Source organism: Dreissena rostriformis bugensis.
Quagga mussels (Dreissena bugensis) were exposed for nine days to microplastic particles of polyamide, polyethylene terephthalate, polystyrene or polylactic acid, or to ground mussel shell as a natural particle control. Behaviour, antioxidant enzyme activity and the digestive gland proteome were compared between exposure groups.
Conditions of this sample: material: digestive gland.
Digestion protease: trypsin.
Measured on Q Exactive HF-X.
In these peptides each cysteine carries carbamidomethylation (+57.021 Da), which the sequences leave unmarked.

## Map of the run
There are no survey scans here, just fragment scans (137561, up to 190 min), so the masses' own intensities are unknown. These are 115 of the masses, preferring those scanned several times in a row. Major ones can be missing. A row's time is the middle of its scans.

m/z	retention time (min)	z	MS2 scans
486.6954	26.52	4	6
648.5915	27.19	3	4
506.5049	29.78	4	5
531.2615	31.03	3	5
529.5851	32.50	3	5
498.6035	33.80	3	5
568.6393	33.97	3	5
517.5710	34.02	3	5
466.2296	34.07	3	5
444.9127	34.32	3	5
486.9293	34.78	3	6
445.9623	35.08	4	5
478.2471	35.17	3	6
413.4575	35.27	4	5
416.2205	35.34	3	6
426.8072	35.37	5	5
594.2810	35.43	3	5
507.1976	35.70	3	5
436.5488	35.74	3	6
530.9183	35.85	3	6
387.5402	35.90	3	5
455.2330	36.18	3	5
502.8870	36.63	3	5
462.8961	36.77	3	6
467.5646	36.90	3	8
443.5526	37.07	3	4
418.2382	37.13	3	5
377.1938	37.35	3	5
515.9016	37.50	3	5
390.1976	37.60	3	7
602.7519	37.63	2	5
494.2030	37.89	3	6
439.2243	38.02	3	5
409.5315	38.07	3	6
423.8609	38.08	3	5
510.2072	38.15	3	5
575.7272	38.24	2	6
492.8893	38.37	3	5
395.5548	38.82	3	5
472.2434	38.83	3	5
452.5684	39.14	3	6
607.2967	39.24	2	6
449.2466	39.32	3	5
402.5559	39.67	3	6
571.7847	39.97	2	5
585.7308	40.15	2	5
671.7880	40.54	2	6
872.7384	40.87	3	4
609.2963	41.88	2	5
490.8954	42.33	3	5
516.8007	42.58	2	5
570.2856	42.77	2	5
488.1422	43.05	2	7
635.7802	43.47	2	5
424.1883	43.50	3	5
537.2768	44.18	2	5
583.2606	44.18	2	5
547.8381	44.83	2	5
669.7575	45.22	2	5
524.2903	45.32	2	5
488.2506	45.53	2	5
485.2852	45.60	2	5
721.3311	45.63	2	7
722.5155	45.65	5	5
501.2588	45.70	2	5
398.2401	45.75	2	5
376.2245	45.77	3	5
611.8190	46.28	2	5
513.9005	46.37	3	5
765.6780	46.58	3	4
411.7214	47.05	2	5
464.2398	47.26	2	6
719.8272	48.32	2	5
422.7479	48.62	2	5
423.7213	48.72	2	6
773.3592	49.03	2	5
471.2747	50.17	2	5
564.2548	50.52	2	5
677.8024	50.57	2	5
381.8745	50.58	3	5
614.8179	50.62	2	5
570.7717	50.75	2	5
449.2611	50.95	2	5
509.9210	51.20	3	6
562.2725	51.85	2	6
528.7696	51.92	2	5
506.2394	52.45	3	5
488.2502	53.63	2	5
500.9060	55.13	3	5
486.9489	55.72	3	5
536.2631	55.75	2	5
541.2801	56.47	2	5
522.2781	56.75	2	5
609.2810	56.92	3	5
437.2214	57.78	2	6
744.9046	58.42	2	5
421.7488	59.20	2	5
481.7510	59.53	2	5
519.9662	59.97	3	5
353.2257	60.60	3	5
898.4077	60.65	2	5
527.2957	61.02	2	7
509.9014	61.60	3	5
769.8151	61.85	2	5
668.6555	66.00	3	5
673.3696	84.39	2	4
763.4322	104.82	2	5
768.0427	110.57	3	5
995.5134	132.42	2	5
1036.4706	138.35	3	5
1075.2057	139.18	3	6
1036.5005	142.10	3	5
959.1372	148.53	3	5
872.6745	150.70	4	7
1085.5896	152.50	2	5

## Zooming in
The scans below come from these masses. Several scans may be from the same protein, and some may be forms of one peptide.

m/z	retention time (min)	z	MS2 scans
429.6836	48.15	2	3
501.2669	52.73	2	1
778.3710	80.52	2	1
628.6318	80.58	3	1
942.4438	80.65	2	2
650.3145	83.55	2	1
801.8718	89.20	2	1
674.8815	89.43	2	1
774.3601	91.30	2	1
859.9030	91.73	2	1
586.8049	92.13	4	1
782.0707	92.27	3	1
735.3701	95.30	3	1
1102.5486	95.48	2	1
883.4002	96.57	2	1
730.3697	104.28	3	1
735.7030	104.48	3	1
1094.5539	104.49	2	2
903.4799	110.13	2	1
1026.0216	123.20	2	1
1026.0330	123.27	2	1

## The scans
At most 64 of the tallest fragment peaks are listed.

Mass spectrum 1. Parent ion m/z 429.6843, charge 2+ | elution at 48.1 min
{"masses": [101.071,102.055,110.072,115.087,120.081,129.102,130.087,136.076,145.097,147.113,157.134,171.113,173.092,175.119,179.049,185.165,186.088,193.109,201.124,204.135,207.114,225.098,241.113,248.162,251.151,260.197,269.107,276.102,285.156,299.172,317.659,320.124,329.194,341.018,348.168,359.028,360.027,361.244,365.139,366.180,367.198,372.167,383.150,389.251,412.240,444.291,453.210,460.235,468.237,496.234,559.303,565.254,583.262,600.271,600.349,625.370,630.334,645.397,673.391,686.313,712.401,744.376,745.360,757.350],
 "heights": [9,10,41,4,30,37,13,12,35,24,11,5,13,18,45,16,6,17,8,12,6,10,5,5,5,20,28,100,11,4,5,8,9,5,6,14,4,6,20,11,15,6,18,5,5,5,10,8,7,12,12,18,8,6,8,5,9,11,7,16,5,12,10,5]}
Peptide call: HMNLSPC
ID confidence: 95%
Source protein: NADP-dependent oxidoreductase domain-containing protein (DPMN_070776, A0A9D4BVX2, Dreissena polymorpha)
Assignments:
immonium H: 110.072
y1: 179.049
a2: 241.113
b2: 269.107
y2: 276.102
b3-H2O: 365.139
b3: 383.150
a4: 468.237
b4: 496.234
b5-H2O: 565.254
b5: 583.262

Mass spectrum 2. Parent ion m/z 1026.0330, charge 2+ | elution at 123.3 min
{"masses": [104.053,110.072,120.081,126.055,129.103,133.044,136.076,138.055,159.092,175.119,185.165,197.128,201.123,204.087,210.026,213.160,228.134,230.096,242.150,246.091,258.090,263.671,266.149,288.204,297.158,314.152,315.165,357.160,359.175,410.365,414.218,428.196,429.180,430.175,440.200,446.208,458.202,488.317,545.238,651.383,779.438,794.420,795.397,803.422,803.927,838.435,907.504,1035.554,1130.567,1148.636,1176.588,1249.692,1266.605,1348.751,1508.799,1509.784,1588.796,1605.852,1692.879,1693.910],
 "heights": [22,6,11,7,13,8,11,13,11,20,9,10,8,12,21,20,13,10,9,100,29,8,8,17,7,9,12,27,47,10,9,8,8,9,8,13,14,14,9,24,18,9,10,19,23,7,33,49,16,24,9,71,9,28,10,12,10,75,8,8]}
Peptide call: MNLSPCVTLQQQYSLLR
ID confidence: 90%
Source protein: NADP-dependent oxidoreductase domain-containing protein (DPMN_070776, A0A9D4BVX2, Dreissena polymorpha)
Assignments:
immonium M: 104.053
immonium C(cam): 133.044
immonium Y: 136.076
y1: 175.119
internal-LS: 201.123
internal-NL: 228.134
internal-PC-CO: 230.096
internal-LQ: 242.150
b2: 246.091
internal-PC: 258.090
y2: 288.204
internal-NLS-H2O: 297.158
internal-NLS: 315.165
internal-PCV: 357.160
b3: 359.175
b4-H2O: 428.196
b4-NH3: 429.180
b4: 446.208
y4: 488.317
y5: 651.383
y6: 779.438
y13-H2O++: 794.420
y13++: 803.422
y13++ isotope: 803.927
y14-NH3++: 838.435
y7: 907.504
y8: 1035.554
y9: 1148.636
y10: 1249.692
y11: 1348.751
y12: 1508.799
y13-NH3: 1588.796
y13: 1605.852
y14: 1692.879

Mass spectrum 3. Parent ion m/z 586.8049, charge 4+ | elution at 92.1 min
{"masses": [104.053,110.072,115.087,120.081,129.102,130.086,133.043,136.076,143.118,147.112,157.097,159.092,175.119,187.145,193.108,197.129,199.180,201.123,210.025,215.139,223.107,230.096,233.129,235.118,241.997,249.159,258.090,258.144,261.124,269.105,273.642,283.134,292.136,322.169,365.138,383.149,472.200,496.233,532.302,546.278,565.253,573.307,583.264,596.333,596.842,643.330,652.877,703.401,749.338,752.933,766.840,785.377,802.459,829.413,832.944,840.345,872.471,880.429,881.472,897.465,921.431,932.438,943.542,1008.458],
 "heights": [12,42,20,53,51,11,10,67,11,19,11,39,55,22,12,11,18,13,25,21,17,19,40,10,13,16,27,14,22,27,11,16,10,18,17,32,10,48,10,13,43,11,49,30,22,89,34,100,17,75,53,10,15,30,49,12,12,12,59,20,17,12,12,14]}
Against scan 1, this peptide measures about 1485.84 Da heavier. The peaks in common include scan 1's b2, b3, b4 and b5.
Peptide call: HMNLSPCVTLQQQYSLLRR
ID confidence: 99%
Source protein: NADP-dependent oxidoreductase domain-containing protein (DPMN_070776, A0A9D4BVX2, Dreissena polymorpha)
Assignments:
immonium M: 104.053
immonium H: 110.072
immonium C(cam): 133.043
immonium Y: 136.076
y1: 175.119
internal-TL-CO: 187.145
internal-TL-H2O: 197.129
internal-LS: 201.123
internal-TL: 215.139
internal-PC-CO: 230.096
internal-PC: 258.090
b2: 269.105
b5-H2O++: 283.134
b5++: 292.136
b3-H2O: 365.138
b3: 383.149
b4: 496.233
y8++: 532.302
b5-H2O: 565.253
b5: 583.264
y9++: 596.333
y10++: 652.877
y11++: 703.401
y12++: 752.933
y13++: 832.944
b7: 840.345
y14-H2O++: 872.471
y14++: 881.472

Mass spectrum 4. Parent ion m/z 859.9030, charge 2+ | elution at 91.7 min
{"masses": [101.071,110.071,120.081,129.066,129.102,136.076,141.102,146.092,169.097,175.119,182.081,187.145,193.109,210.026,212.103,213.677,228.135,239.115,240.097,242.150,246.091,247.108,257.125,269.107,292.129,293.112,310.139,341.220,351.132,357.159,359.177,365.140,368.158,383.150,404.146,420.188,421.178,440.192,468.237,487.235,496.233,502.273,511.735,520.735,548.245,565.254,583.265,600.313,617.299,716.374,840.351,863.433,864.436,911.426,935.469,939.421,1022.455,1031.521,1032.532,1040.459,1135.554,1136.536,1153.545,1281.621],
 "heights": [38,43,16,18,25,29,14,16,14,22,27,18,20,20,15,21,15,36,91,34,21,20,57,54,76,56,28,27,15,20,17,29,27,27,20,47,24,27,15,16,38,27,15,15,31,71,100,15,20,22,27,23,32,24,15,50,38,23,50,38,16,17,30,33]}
Relative to scan 3, this peptide measures about 625.40 Da lighter. Recurring here: that scan's b2, b3, b4, b5 and b7.
Peptide call: HMNLSPCVTLQQQY
ID confidence: 99%
Source protein: NADP-dependent oxidoreductase domain-containing protein (DPMN_070776, A0A9D4BVX2, Dreissena polymorpha)
Assignments:
immonium Q: 101.071
immonium H: 110.071
immonium Y: 136.076
y1: 182.081
internal-NL: 228.135
internal-LQ: 242.150
internal-MN: 246.091
internal-QQ: 257.125
b2: 269.107
y2-H2O: 292.129
y2-NH3: 293.112
y2: 310.139
internal-PCV: 357.159
internal-MNL: 359.177
b3-H2O: 365.140
b3: 383.150
y3-H2O: 420.188
y3-NH3: 421.178
a4: 468.237
b4: 496.233
b9-H2O++: 511.735
b9++: 520.735
y4-H2O: 548.245
b5-H2O: 565.254
b5: 583.265
b7: 840.351
a8: 911.426
b8: 939.421
b9-H2O: 1022.455
b9: 1040.459
b10-H2O: 1135.554
y9: 1136.536
b10: 1153.545
b11: 1281.621

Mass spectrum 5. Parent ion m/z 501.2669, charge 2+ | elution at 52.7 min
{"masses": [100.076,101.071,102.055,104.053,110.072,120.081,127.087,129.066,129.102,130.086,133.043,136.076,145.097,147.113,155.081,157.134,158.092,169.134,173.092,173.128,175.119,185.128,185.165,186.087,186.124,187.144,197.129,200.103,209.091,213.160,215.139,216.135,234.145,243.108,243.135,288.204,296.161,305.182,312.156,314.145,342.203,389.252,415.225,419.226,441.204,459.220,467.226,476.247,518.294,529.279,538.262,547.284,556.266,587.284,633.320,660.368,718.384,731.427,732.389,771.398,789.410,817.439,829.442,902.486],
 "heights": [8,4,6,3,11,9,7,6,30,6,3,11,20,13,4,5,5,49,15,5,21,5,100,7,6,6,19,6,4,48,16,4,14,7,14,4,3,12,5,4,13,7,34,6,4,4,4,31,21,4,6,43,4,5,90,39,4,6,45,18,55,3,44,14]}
Peptide call: ATPVDETLR
ID confidence: 99%
Source protein: NADP-dependent oxidoreductase domain-containing protein (DPMN_070776, A0A9D4BVX2, Dreissena polymorpha)
Assignments:
immonium E: 102.055
a2: 145.097
b2-H2O: 155.081
y1-NH3: 158.092
b2: 173.092
y1: 175.119
y2: 288.204
internal-PVD: 312.156
y3: 389.252
y7++: 415.225
y4: 518.294
y5: 633.320
y6: 732.389
y7: 829.442

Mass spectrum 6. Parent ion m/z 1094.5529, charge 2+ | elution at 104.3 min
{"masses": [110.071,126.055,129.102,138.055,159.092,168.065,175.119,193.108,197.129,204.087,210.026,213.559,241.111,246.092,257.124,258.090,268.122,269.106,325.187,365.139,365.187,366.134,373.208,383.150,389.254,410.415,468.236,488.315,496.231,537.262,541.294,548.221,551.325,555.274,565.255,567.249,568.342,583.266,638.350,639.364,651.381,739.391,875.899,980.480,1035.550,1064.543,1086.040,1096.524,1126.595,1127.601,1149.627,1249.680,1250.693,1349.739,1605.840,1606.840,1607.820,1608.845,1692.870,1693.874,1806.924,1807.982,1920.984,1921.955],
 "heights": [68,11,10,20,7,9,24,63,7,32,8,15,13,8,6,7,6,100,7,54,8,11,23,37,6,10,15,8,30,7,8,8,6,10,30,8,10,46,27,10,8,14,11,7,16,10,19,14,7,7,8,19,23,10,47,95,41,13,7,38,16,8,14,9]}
Against scan 2, this peptide measures about 137.04 Da heavier. The peaks in common include that scan's y1, y4, y5, y8, y10, y13 and y14.
Peptide call: HMNLSPCVTLQQQYSLLR
ID confidence: 99%
Source protein: NADP-dependent oxidoreductase domain-containing protein (DPMN_070776, A0A9D4BVX2, Dreissena polymorpha)
Assignments:
immonium H: 110.071
y1: 175.119
a2: 241.111
internal-MN: 246.092
internal-QQ: 257.124
internal-PC: 258.090
b2: 269.106
b3-H2O: 365.139
b3: 383.150
a4: 468.236
y4: 488.315
b4: 496.231
a5: 555.274
b5-H2O: 565.255
b5: 583.266
y5: 651.381
y8: 1035.550
parent-NH3++: 1086.040
y10: 1249.680
y10 isotope: 1250.693
y13: 1605.840
y14: 1692.870

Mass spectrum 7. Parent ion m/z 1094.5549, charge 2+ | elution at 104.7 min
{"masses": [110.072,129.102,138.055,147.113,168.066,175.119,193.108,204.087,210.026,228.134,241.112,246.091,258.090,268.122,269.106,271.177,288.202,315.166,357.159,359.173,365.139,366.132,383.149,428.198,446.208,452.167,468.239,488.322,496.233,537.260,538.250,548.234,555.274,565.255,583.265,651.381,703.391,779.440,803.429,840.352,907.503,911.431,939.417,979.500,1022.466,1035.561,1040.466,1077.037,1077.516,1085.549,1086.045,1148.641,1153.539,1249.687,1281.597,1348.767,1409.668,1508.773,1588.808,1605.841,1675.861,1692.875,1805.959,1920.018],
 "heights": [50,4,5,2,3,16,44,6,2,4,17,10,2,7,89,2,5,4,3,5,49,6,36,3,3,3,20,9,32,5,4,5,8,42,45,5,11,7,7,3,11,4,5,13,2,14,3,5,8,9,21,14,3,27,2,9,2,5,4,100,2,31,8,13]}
Same precursor as scan 6 and at about the same time. Recurring here: that scan's b5, y1, y4, y5, y8, y10, y13 and y14.
Peptide call: HMNLSPCVTLQQQYSLLR
ID confidence: 99%
Source protein: NADP-dependent oxidoreductase domain-containing protein (DPMN_070776, A0A9D4BVX2, Dreissena polymorpha)
Assignments:
immonium H: 110.072
y1: 175.119
internal-NL: 228.134
a2: 241.112
internal-MN: 246.091
internal-PC: 258.090
b2: 269.106
y2-NH3: 271.177
y2: 288.202
internal-NLS: 315.166
internal-PCV: 357.159
internal-MNL: 359.173
b3-H2O: 365.139
b3: 383.149
internal-MNLS: 446.208
a4: 468.239
y4: 488.322
b4: 496.233
a5: 555.274
b5-H2O: 565.255
b5: 583.265
y5: 651.381
y6: 779.440
y13++: 803.429
b7: 840.352
y7: 907.503
b8: 939.417
y8: 1035.561
b9: 1040.466
parent-H2O++: 1085.549
parent-NH3++: 1086.045
y9: 1148.641
b10: 1153.539
y10: 1249.687
b11: 1281.597
y11: 1348.767
b12: 1409.668
y13-NH3: 1588.808
y13: 1605.841
y14-NH3: 1675.861
y14: 1692.875
y15: 1805.959
y16: 1920.018

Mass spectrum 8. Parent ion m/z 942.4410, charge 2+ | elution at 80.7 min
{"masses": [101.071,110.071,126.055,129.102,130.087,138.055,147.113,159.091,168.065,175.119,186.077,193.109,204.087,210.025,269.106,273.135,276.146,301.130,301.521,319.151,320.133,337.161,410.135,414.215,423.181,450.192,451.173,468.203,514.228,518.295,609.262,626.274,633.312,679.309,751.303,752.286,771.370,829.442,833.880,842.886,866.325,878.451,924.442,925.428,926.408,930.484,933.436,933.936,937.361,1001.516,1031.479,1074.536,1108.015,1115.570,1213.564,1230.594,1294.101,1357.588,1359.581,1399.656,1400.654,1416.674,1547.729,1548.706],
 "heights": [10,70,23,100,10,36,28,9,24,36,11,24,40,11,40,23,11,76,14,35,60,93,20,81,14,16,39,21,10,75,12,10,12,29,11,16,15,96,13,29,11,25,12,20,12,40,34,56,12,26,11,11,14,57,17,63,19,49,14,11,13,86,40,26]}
Relative to scan 5, the neutral mass is about 882.35 Da heavier. Shared peaks include scan 5's y1, y4, y5 and y7.
Peptide call: QAHMWDNATPVDETLR
ID confidence: 99%
Source protein: NADP-dependent oxidoreductase domain-containing protein (DPMN_070776, A0A9D4BVX2, Dreissena polymorpha)
Assignments:
a1: 101.071
immonium H: 110.071
immonium W: 159.091
y1: 175.119
internal-HM: 269.106
b3-H2O: 319.151
b3-NH3: 320.133
b3: 337.161
b4-H2O: 450.192
b4-NH3: 451.173
b4: 468.203
y4: 518.295
b11++: 626.274
y5: 633.312
b6-H2O: 751.303
b6-NH3: 752.286
y7: 829.442
y14-H2O++: 833.880
y14++: 842.886
b7-NH3: 866.325
y8: 930.484
parent-H2O++: 933.436
parent-NH3++: 933.936
b8-NH3: 937.361
y9: 1001.516
y10: 1115.570
y11-NH3: 1213.564
y11: 1230.594
y12-NH3: 1399.656
y12-NH3 isotope: 1400.654
y12: 1416.674
y13: 1547.729

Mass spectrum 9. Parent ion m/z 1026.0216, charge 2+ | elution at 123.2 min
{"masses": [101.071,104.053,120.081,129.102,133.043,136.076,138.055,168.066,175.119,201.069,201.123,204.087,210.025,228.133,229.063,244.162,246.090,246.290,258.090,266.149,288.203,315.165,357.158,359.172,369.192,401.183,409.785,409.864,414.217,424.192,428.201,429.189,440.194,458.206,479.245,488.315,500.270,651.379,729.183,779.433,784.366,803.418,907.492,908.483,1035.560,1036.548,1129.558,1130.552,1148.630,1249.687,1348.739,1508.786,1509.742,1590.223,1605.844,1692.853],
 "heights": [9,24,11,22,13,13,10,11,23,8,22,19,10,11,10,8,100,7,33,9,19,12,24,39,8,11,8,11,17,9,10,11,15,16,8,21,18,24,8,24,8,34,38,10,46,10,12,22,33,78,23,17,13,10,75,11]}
The same precursor as scan 2 and at about the same time. The peaks in common include scan 2's y8, y9, y10, y11, y12, y13, y13++ and y14.
Peptide call: MNLSPCVTLQQQYSLLR
ID confidence: 99%
Source protein: NADP-dependent oxidoreductase domain-containing protein (DPMN_070776, A0A9D4BVX2, Dreissena polymorpha)
Assignments:
immonium Q: 101.071
immonium M: 104.053
immonium C(cam): 133.043
immonium Y: 136.076
y1: 175.119
internal-LS: 201.123
internal-NL: 228.133
b2-NH3: 229.063
b2: 246.090
internal-PC: 258.090
y2: 288.203
internal-NLS: 315.165
internal-PCV: 357.158
b3: 359.172
b4-H2O: 428.201
b4-NH3: 429.189
internal-LSPC: 458.206
y4: 488.315
y5: 651.379
y6: 779.433
y13++: 803.418
y7: 907.492
y8: 1035.560
y9: 1148.630
y10: 1249.687
y11: 1348.739
y12: 1508.786
y13: 1605.844
y14: 1692.853

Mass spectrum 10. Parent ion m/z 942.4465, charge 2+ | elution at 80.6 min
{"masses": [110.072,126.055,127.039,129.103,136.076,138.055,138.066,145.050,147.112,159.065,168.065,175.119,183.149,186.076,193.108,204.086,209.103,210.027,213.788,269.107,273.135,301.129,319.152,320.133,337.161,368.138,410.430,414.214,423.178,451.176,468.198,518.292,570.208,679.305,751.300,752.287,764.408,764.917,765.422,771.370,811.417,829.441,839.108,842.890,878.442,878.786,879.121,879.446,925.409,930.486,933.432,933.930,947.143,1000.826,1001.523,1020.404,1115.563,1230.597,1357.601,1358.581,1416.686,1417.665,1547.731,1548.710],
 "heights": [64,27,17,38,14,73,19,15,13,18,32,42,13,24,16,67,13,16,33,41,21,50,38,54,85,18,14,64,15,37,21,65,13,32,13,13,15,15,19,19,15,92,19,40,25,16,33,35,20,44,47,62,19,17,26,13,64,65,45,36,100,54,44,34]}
The same precursor as scan 8 and at about the same time. Recurring here: that scan's y7, y8, y9, y10, y11, y12, y13 and y14++.
Peptide call: QAHMWDNATPVDETLR
ID confidence: 90%
Source protein: NADP-dependent oxidoreductase domain-containing protein (DPMN_070776, A0A9D4BVX2, Dreissena polymorpha)
Assignments:
immonium H: 110.072
y1: 175.119
internal-AH: 209.103
internal-HM: 269.107
b3-H2O: 319.152
b3-NH3: 320.133
b3: 337.161
b4-NH3: 451.176
b4: 468.198
y4: 518.292
internal-HMWD: 570.208
b6-H2O: 751.300
b6-NH3: 752.287
y7: 829.441
y14++: 842.890
y8: 930.486
parent-H2O++: 933.432
parent-NH3++: 933.930
y9: 1001.523
y10: 1115.563
y11: 1230.597
y12: 1416.686
y13: 1547.731

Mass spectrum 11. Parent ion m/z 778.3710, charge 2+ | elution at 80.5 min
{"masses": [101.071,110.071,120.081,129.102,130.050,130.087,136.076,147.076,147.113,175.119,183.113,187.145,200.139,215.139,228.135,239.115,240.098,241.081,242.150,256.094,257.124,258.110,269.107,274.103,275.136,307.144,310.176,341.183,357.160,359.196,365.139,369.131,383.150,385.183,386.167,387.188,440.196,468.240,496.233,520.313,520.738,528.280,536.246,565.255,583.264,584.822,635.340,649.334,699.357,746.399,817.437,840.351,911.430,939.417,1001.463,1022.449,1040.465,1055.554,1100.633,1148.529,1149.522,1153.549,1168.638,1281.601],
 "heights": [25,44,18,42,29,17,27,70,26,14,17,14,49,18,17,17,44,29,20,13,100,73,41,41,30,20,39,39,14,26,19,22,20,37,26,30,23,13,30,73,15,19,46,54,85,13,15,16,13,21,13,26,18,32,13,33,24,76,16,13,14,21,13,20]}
Compared with scan 4, the neutral mass is about 163.06 Da lighter. The peaks in common include scan 4's b4, b5, b7, b8, b9, b9++, b10 and b11. Shifted by that mass: that scan's y2 to 147.076 (y1 here).
Peptide call: HMNLSPCVTLQQQ
ID confidence: 99%
Source protein: NADP-dependent oxidoreductase domain-containing protein (DPMN_070776, A0A9D4BVX2, Dreissena polymorpha)
Assignments:
immonium Q: 101.071
immonium H: 110.071
y1-NH3: 130.050
y1: 147.076
y2-H2O: 257.124
y2-NH3: 258.110
b2: 269.107
y2: 275.136
internal-PCV: 357.160
b3-H2O: 365.139
b3: 383.150
y3-H2O: 385.183
y3-NH3: 386.167
a4: 468.240
b4: 496.233
b9++: 520.738
b5-H2O: 565.255
b5: 583.264
b7: 840.351
b8: 939.417
b9-H2O: 1022.449
b9: 1040.465
b10: 1153.549
b11: 1281.601

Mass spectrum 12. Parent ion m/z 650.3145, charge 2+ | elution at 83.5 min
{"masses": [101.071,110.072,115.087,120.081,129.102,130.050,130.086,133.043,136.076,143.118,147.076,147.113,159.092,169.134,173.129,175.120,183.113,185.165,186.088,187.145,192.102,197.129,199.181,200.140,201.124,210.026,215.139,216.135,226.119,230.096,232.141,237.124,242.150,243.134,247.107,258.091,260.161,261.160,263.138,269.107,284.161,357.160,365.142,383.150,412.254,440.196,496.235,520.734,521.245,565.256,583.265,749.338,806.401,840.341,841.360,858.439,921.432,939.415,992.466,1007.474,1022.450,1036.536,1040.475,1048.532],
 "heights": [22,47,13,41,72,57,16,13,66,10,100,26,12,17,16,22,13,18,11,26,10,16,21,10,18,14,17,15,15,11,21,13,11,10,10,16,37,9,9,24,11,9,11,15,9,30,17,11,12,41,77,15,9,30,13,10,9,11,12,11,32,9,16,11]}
Against scan 11, the neutral mass is about 256.11 Da lighter. The peaks in common include that scan's b3, b4, b5, b7, b8, b9, b9++ and y1.
Peptide call: HMNLSPCVTLQ
ID confidence: 99%
Source protein: NADP-dependent oxidoreductase domain-containing protein (DPMN_070776, A0A9D4BVX2, Dreissena polymorpha)
Assignments:
immonium Q: 101.071
immonium H: 110.072
y1-NH3: 130.050
immonium C(cam): 133.043
y1: 147.076
y2-H2O: 242.150
y2-NH3: 243.134
y2: 260.161
b2: 269.107
internal-PCV: 357.160
b3-H2O: 365.142
b3: 383.150
b4: 496.235
b9++: 520.734
b5-H2O: 565.256
b5: 583.265
b7: 840.341
b8: 939.415
b9-H2O: 1022.450
b9: 1040.475

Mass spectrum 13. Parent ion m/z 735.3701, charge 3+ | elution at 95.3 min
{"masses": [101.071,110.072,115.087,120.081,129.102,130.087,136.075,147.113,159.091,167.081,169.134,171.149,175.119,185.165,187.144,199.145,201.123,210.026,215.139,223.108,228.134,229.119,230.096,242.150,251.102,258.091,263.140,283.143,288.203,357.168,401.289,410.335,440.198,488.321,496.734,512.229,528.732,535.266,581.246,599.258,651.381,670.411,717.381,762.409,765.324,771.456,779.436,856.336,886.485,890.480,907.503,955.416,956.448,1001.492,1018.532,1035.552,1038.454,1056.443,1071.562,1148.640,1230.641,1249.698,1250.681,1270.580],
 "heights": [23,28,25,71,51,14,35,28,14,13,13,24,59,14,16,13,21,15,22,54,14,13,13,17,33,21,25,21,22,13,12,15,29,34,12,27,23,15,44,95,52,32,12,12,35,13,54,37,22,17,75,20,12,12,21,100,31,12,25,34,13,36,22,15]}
Against scan 7, this peptide measures about 15.99 Da heavier. Shared peaks include scan 7's y2, y4, y5, y6, y7, y8, y9 and y10. Shifted by that mass: scan 7's b4 to 512.229, b5 to 599.258, b7 to 856.336, b8 to 955.416, b9 to 1056.443.
Peptide call: HM[+15.9949]NLSPCVTLQQQYSLLR
ID confidence: 99%
Source protein: NADP-dependent oxidoreductase domain-containing protein (DPMN_070776, A0A9D4BVX2, Dreissena polymorpha)
Assignments:
immonium Q: 101.071
immonium H: 110.072
immonium Y: 136.075
y1: 175.119
internal-TL-CO: 187.144
internal-LS: 201.123
internal-TL: 215.139
internal-YS-CO: 223.108
internal-NL: 228.134
internal-PC-CO: 230.096
internal-LQ: 242.150
internal-YS: 251.102
internal-PC: 258.091
y2: 288.203
y3: 401.289
y4: 488.321
b4: 512.229
b9++: 528.732
b5-H2O: 581.246
b5: 599.258
y5: 651.381
y6-NH3: 762.409
y6: 779.436
b7: 856.336
y7-NH3: 890.480
y7: 907.503
b8: 955.416
y8-NH3: 1018.532
y8: 1035.552
b9-H2O: 1038.454
b9: 1056.443
y9: 1148.640
y10: 1249.698

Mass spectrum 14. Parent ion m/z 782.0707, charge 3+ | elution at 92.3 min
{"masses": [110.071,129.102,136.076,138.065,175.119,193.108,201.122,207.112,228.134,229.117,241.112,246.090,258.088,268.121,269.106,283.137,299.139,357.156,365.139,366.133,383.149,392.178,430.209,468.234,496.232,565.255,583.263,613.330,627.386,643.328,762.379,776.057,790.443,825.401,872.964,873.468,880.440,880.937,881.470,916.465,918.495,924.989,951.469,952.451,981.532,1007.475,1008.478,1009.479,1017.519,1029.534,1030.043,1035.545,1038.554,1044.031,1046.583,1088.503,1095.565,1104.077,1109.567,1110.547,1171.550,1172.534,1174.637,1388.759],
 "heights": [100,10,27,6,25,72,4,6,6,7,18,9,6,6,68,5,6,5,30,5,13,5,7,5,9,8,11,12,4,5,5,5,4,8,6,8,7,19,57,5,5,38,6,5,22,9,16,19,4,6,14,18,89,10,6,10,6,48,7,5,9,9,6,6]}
Same neutral mass as scan 3, in a different charge state and at about the same time. The peaks in common include that scan's b2, b3, b4, b5, y1 and y14++.
Peptide call: HMNLSPCVTLQQQYSLLRR
ID confidence: 90%
Source protein: NADP-dependent oxidoreductase domain-containing protein (DPMN_070776, A0A9D4BVX2, Dreissena polymorpha)
Assignments:
immonium H: 110.071
immonium Y: 136.076
y1: 175.119
internal-LS: 201.122
internal-NL: 228.134
a2: 241.112
internal-MN: 246.090
internal-PC: 258.088
b2: 269.106
internal-PCV: 357.156
b3-H2O: 365.139
b3: 383.149
b4: 496.232
b5-H2O: 565.255
b5: 583.263
y14-NH3++: 872.964
y14-NH3++ isotope: 873.468
y14++: 881.470
y15++: 924.989
y16++: 981.532
y17-NH3++: 1030.043
y17++: 1038.554
y18-NH3++: 1095.565
y18++: 1104.077
y9-NH3: 1174.637
y11-NH3: 1388.759

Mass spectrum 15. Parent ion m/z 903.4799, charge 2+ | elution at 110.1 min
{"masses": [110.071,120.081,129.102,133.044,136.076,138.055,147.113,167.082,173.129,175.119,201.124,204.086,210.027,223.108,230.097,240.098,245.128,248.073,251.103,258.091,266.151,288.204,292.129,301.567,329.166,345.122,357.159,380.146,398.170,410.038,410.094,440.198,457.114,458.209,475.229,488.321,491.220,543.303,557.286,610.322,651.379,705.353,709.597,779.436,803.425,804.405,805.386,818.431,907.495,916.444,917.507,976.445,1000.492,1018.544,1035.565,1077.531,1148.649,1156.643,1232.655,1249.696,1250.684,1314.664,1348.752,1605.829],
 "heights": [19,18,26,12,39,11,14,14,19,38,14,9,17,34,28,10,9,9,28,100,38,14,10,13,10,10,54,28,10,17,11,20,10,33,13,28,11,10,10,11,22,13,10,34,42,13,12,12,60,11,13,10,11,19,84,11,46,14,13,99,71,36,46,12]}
Against scan 9, this peptide measures about 245.08 Da lighter. The peaks in common include scan 9's y6, y7, y8, y9, y10, y11, y13 and y13++.
Peptide call: LSPCVTLQQQYSLLR
ID confidence: 99%
Source protein: NADP-dependent oxidoreductase domain-containing protein (DPMN_070776, A0A9D4BVX2, Dreissena polymorpha)
Assignments:
immonium C(cam): 133.044
immonium Y: 136.076
a2: 173.129
y1: 175.119
b2: 201.124
internal-YS-CO: 223.108
internal-PC-CO: 230.097
internal-YS: 251.103
internal-PC: 258.091
y2: 288.204
internal-QY: 292.129
internal-SPC: 345.122
internal-PCV: 357.159
b4-H2O: 440.198
b4: 458.209
y4: 488.321
y5: 651.379
y6: 779.436
y13++: 803.425
y7: 907.495
y8-NH3: 1018.544
y8: 1035.565
y9: 1148.649
y10-NH3: 1232.655
y10: 1249.696
y11: 1348.752
y13: 1605.829

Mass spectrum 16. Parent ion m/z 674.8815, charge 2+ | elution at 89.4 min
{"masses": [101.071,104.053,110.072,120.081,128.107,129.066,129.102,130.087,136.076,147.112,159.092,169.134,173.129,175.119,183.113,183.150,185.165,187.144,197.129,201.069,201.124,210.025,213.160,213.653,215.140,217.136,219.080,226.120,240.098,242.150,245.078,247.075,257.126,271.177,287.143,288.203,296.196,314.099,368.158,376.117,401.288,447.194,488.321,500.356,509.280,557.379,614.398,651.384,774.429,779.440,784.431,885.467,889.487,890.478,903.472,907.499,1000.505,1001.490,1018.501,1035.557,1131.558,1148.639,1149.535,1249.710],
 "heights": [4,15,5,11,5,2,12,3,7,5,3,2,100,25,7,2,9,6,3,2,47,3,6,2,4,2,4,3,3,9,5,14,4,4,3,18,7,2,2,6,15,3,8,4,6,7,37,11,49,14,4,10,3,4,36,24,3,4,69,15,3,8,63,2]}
Relative to scan 15, the neutral mass is about 457.20 Da lighter. The peaks in common include that scan's y1, y2, y4, y5, y6, y7, y8 and y9.
Peptide call: VTLQQQYSLLR
ID confidence: 99%
Source protein: NADP-dependent oxidoreductase domain-containing protein (DPMN_070776, A0A9D4BVX2, Dreissena polymorpha)
Assignments:
immonium Q: 101.071
immonium Y: 136.076
a2: 173.129
y1: 175.119
b2-H2O: 183.113
internal-TL-CO: 187.144
internal-TL-H2O: 197.129
b2: 201.124
internal-TL: 215.140
internal-LQ: 242.150
internal-QQ: 257.126
y2-NH3: 271.177
y2: 288.203
b3-H2O: 296.196
y3: 401.288
y4: 488.321
y8-H2O++: 509.280
y5: 651.384
y6: 779.440
y7-H2O: 889.487
y7-NH3: 890.478
y7: 907.499
y8: 1035.557
y9: 1148.639

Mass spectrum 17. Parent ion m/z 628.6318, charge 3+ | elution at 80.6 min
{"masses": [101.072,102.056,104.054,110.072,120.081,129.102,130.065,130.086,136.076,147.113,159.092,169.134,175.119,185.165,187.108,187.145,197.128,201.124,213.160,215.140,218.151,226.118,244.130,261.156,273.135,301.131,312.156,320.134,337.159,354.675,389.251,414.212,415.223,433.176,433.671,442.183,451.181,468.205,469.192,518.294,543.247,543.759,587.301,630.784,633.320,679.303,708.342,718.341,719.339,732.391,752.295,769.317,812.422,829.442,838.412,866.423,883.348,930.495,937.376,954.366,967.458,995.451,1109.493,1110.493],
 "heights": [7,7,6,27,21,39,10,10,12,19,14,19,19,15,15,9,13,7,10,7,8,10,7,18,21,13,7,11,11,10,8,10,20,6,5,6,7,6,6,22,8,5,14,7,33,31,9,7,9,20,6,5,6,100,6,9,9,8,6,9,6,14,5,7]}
The same neutral mass as scan 10, at another charge and at about the same time. Shared peaks include that scan's b3, b4, y1, y4, y7 and y8.
Peptide call: QAHMWDNATPVDETLR
ID confidence: 99%
Source protein: NADP-dependent oxidoreductase domain-containing protein (DPMN_070776, A0A9D4BVX2, Dreissena polymorpha)
Assignments:
a1: 101.072
immonium E: 102.056
immonium M: 104.054
immonium H: 110.072
immonium W: 159.092
internal-PV-CO: 169.134
y1: 175.119
internal-TL-CO: 187.145
internal-PV: 197.128
internal-TL: 215.140
internal-PVD: 312.156
b3-NH3: 320.134
b3: 337.159
y3: 389.251
y7++: 415.223
b7-H2O++: 433.176
b7-NH3++: 433.671
b7++: 442.183
b4-NH3: 451.181
b4: 468.205
b8-NH3++: 469.192
y4: 518.294
y5: 633.320
y6: 732.391
b6-NH3: 752.295
b6: 769.317
y7-NH3: 812.422
y7: 829.442
b7: 883.348
y8: 930.495
b8-NH3: 937.376

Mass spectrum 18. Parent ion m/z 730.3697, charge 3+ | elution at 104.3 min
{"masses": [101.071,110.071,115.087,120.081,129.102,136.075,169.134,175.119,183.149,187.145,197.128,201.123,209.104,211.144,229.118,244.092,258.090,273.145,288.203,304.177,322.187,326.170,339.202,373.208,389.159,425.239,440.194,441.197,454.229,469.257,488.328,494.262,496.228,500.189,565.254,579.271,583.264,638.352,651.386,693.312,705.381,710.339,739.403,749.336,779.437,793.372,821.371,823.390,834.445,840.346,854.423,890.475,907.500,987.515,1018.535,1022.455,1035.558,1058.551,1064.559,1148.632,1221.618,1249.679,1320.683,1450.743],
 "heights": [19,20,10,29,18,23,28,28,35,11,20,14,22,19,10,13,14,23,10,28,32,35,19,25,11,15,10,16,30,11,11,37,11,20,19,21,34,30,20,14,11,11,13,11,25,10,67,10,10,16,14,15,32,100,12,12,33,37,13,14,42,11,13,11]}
Peptide call: HMNLSPCVTLQQQYSLLR picked at isotope +1
ID confidence: 99%
Source protein: NADP-dependent oxidoreductase domain-containing protein (DPMN_070776, A0A9D4BVX2, Dreissena polymorpha)
Assignments:
immonium Q: 101.071
immonium H: 110.071
immonium Y: 136.075
y1: 175.119
y2: 288.203
b4: 496.228
b5-H2O: 565.254
b5: 583.264
y5: 651.386
y6: 779.437
b7: 840.346
y7-NH3: 890.475
y7: 907.500
y8-NH3: 1018.535
b9-H2O: 1022.455
y8: 1035.558
y9: 1148.632
y10: 1249.679

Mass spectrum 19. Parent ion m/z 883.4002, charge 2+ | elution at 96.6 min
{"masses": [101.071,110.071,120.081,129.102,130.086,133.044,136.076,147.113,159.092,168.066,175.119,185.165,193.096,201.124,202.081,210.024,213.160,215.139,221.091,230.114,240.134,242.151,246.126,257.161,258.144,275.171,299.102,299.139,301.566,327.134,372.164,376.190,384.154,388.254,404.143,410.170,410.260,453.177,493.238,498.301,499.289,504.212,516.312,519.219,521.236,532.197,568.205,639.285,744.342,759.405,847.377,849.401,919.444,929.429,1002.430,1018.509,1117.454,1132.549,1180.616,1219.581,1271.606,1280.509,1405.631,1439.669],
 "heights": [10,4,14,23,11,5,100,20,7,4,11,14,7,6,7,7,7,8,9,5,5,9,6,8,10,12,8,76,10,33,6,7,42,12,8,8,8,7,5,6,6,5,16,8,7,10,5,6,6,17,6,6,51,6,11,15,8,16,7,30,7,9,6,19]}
Peptide call: YYGYSNVCGWQLQK
ID confidence: 99%
Source protein: NADP-dependent oxidoreductase domain-containing protein (DPMN_070776, A0A9D4BVX2, Dreissena polymorpha)
Assignments:
immonium Q: 101.071
y1-H2O: 129.102
y1-NH3: 130.086
immonium C(cam): 133.044
immonium Y: 136.076
y1: 147.113
immonium W: 159.092
internal-YG-CO: 193.096
internal-SN: 202.081
internal-YG: 221.091
internal-QL: 242.151
y2-H2O: 257.161
y2-NH3: 258.144
y2: 275.171
a2: 299.139
b2: 327.134
internal-GWQ: 372.164
b3: 384.154
y3: 388.254
y4-H2O: 498.301
y4-NH3: 499.289
y4: 516.312
internal-CGWQ: 532.197
y6: 759.405
y7: 919.444
y8: 1018.509
y9: 1132.549
y10: 1219.581
y12: 1439.669

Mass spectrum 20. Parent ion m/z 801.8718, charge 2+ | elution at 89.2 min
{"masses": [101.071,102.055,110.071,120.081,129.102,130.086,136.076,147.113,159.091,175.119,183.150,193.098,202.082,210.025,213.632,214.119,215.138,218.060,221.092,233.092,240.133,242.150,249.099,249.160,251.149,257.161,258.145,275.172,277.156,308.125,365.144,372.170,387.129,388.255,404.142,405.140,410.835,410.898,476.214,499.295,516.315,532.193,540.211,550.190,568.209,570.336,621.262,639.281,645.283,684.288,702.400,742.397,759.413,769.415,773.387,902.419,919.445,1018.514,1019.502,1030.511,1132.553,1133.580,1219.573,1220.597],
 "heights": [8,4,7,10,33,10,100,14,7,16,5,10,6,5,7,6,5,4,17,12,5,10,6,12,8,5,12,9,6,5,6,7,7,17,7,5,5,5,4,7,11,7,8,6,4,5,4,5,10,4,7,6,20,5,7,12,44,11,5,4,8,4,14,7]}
Relative to scan 19, this peptide measures about 163.06 Da lighter. The peaks in common include scan 19's y1, y2, y3, y4, y6, y7, y8 and y9. Shifted by that mass: scan 19's b3 to 221.092 (b2 here).
Peptide call: YGYSNVCGWQLQK
ID confidence: 99%
Source protein: NADP-dependent oxidoreductase domain-containing protein (DPMN_070776, A0A9D4BVX2, Dreissena polymorpha)
Assignments:
immonium Q: 101.071
y1-H2O: 129.102
y1-NH3: 130.086
immonium Y: 136.076
y1: 147.113
immonium W: 159.091
a2: 193.098
internal-SN: 202.082
internal-NV: 214.119
internal-CG: 218.060
b2: 221.092
internal-QL: 242.150
y2-H2O: 257.161
y2-NH3: 258.145
y2: 275.172
internal-GYS: 308.125
internal-YSN: 365.144
y3: 388.255
internal-CGW: 404.142
y4: 516.315
internal-CGWQ: 532.193
b5-NH3: 568.209
y5: 702.400
y6: 759.413
y7-NH3: 902.419
y7: 919.445
y8: 1018.514
y9: 1132.553

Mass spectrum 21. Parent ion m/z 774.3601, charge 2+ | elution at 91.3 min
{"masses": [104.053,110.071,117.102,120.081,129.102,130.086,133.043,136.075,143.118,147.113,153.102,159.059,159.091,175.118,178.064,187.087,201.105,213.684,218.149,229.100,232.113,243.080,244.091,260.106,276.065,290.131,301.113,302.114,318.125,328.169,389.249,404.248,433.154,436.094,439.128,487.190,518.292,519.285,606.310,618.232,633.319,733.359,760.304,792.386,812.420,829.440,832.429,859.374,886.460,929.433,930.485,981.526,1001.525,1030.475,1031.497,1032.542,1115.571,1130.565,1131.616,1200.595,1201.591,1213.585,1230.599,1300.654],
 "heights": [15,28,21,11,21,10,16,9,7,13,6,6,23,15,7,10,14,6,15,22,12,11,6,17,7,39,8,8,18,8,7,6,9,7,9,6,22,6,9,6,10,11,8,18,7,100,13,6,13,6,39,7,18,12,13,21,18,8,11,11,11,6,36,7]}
Against scan 8, the neutral mass is about 336.16 Da lighter. Recurring here: that scan's y1, y4, y5, y7, y8, y9, y10 and y11.
Peptide call: MWDNATPVDETLR
ID confidence: 99%
Source protein: NADP-dependent oxidoreductase domain-containing protein (DPMN_070776, A0A9D4BVX2, Dreissena polymorpha)
Assignments:
immonium M: 104.053
immonium W: 159.091
y1: 175.118
a2: 290.131
internal-DNA: 301.113
internal-WD: 302.114
b2: 318.125
y3: 389.249
b3: 433.154
internal-WDNA: 487.190
y4: 518.292
b5: 618.232
y5: 633.319
y7-NH3: 812.420
y7: 829.440
y8: 930.485
y9: 1001.525
y10: 1115.571
y11: 1230.599

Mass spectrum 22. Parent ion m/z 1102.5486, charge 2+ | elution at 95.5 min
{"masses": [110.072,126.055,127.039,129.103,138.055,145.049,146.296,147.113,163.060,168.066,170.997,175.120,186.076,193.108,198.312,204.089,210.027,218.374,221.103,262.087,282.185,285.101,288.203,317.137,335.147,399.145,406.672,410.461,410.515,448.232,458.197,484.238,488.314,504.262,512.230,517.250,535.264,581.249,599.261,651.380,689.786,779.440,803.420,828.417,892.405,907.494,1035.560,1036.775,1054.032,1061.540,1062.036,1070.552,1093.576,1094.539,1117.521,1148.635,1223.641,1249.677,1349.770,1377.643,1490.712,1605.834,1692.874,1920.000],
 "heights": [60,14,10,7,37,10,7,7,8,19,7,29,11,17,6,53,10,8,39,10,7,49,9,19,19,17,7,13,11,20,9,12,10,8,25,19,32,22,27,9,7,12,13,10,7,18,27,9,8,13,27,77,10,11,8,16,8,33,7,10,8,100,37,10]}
The same neutral mass as scan 13, at another charge and at about the same time. Recurring here: scan 13's y2, y4, y5, y6, y7, y8, y9 and y10.
Peptide call: HM[+15.9949]NLSPCVTLQQQYSLLR
ID confidence: 99%
Source protein: NADP-dependent oxidoreductase domain-containing protein (DPMN_070776, A0A9D4BVX2, Dreissena polymorpha)
Assignments:
immonium H: 110.072
y1: 175.120
b2-CH4SO: 221.103
internal-M[+15.9949]N: 262.087
b2: 285.101
y2: 288.203
b3-CH4SO: 335.147
b3: 399.145
b4-CH4SO: 448.232
y4: 488.314
b4: 512.230
b5-CH4SO: 535.264
b5-H2O: 581.249
b5: 599.261
y5: 651.380
y6: 779.440
y13++: 803.420
y7: 907.494
y8: 1035.560
parent-CH4SO++: 1070.552
y9: 1148.635
y10: 1249.677
y13: 1605.834
y14: 1692.874
y16: 1920.000

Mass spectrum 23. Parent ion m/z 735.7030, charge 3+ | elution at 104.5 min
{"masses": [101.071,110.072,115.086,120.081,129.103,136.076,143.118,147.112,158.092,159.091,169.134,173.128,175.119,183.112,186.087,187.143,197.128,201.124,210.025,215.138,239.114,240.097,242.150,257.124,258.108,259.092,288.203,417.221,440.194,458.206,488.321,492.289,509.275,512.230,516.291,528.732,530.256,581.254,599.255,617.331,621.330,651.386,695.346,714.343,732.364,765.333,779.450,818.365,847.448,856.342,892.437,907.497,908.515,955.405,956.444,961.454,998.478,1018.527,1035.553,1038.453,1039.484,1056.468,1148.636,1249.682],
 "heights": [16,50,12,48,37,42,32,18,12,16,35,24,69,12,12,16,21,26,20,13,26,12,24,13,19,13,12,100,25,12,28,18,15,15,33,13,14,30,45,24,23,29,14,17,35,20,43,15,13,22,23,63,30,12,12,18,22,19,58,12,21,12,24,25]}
Peptide call: HM[+15.9949]NLSPCVTLQQQYSLLR picked at isotope +1
ID confidence: 90%
Other candidates: H[+15.9949]MNLSPCVTLQQQYSLLR picked at isotope +1 - 5%
Source protein: NADP-dependent oxidoreductase domain-containing protein (DPMN_070776, A0A9D4BVX2, Dreissena polymorpha)
Assignments (top candidate):
immonium Q: 101.071
immonium H: 110.072
immonium Y: 136.076
y1-NH3: 158.092
internal-LS-CO: 173.128
y1: 175.119
internal-LS-H2O: 183.112
internal-TL-CO: 187.143
internal-TL-H2O: 197.128
internal-LS: 201.124
internal-TL: 215.138
internal-LQ: 242.150
internal-QQ: 257.124
y2: 288.203
internal-LSPC: 458.206
y4: 488.321
y8-H2O++: 509.275
b4: 512.230
b9++: 528.732
b5-H2O: 581.254
b5: 599.255
y5: 651.386
y6: 779.450
b7: 856.342
y7: 907.497
b8: 955.405
y8-NH3: 1018.527
y8: 1035.553
b9-H2O: 1038.453
b9: 1056.468
y9: 1148.636
y10: 1249.682

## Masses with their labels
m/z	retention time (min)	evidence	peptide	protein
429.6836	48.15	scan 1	HMNLSPC	NADP-dependent oxidoreductase domain-containing protein (A0A9D4BVX2)
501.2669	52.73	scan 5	ATPVDETLR	NADP-dependent oxidoreductase domain-containing protein (A0A9D4BVX2)
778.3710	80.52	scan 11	HMNLSPCVTLQQQ	NADP-dependent oxidoreductase domain-containing protein (A0A9D4BVX2)
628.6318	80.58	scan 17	QAHMWDNATPVDETLR	NADP-dependent oxidoreductase domain-containing protein (A0A9D4BVX2)
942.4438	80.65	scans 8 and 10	QAHMWDNATPVDETLR	NADP-dependent oxidoreductase domain-containing protein (A0A9D4BVX2)
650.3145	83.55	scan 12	HMNLSPCVTLQ	NADP-dependent oxidoreductase domain-containing protein (A0A9D4BVX2)
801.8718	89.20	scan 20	YGYSNVCGWQLQK	NADP-dependent oxidoreductase domain-containing protein (A0A9D4BVX2)
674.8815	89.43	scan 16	VTLQQQYSLLR	NADP-dependent oxidoreductase domain-containing protein (A0A9D4BVX2)
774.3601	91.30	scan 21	MWDNATPVDETLR	NADP-dependent oxidoreductase domain-containing protein (A0A9D4BVX2)
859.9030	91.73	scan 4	HMNLSPCVTLQQQY	NADP-dependent oxidoreductase domain-containing protein (A0A9D4BVX2)
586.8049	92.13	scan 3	HMNLSPCVTLQQQYSLLRR	NADP-dependent oxidoreductase domain-containing protein (A0A9D4BVX2)
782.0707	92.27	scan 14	HMNLSPCVTLQQQYSLLRR	NADP-dependent oxidoreductase domain-containing protein (A0A9D4BVX2)
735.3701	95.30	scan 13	HM[+15.9949]NLSPCVTLQQQYSLLR	NADP-dependent oxidoreductase domain-containing protein (A0A9D4BVX2)
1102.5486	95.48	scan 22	HM[+15.9949]NLSPCVTLQQQYSLLR	NADP-dependent oxidoreductase domain-containing protein (A0A9D4BVX2)
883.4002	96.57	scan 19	YYGYSNVCGWQLQK	NADP-dependent oxidoreductase domain-containing protein (A0A9D4BVX2)
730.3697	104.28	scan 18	HMNLSPCVTLQQQYSLLR picked at isotope +1	NADP-dependent oxidoreductase domain-containing protein (A0A9D4BVX2)
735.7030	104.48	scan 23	HM[+15.9949]NLSPCVTLQQQYSLLR picked at isotope +1 (site uncertain)	NADP-dependent oxidoreductase domain-containing protein (A0A9D4BVX2)
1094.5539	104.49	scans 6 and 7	HMNLSPCVTLQQQYSLLR	NADP-dependent oxidoreductase domain-containing protein (A0A9D4BVX2)
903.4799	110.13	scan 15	LSPCVTLQQQYSLLR	NADP-dependent oxidoreductase domain-containing protein (A0A9D4BVX2)
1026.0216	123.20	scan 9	MNLSPCVTLQQQYSLLR	NADP-dependent oxidoreductase domain-containing protein (A0A9D4BVX2)
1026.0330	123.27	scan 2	MNLSPCVTLQQQYSLLR	NADP-dependent oxidoreductase domain-containing protein (A0A9D4BVX2)

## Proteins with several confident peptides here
- Scans 1, 2, 3, 4, 5, 6, 7, 8, 9, 10, 11, 12, 13, 14, 15, 16, 17, 18, 19, 20, 21, 22 and 23: 14 peptides of NADP-dependent oxidoreductase domain-containing protein (DPMN_070776, A0A9D4BVX2, Dreissena polymorpha). These scans cover residues 138-153, 166-179 and 186-204 of its 374 residues.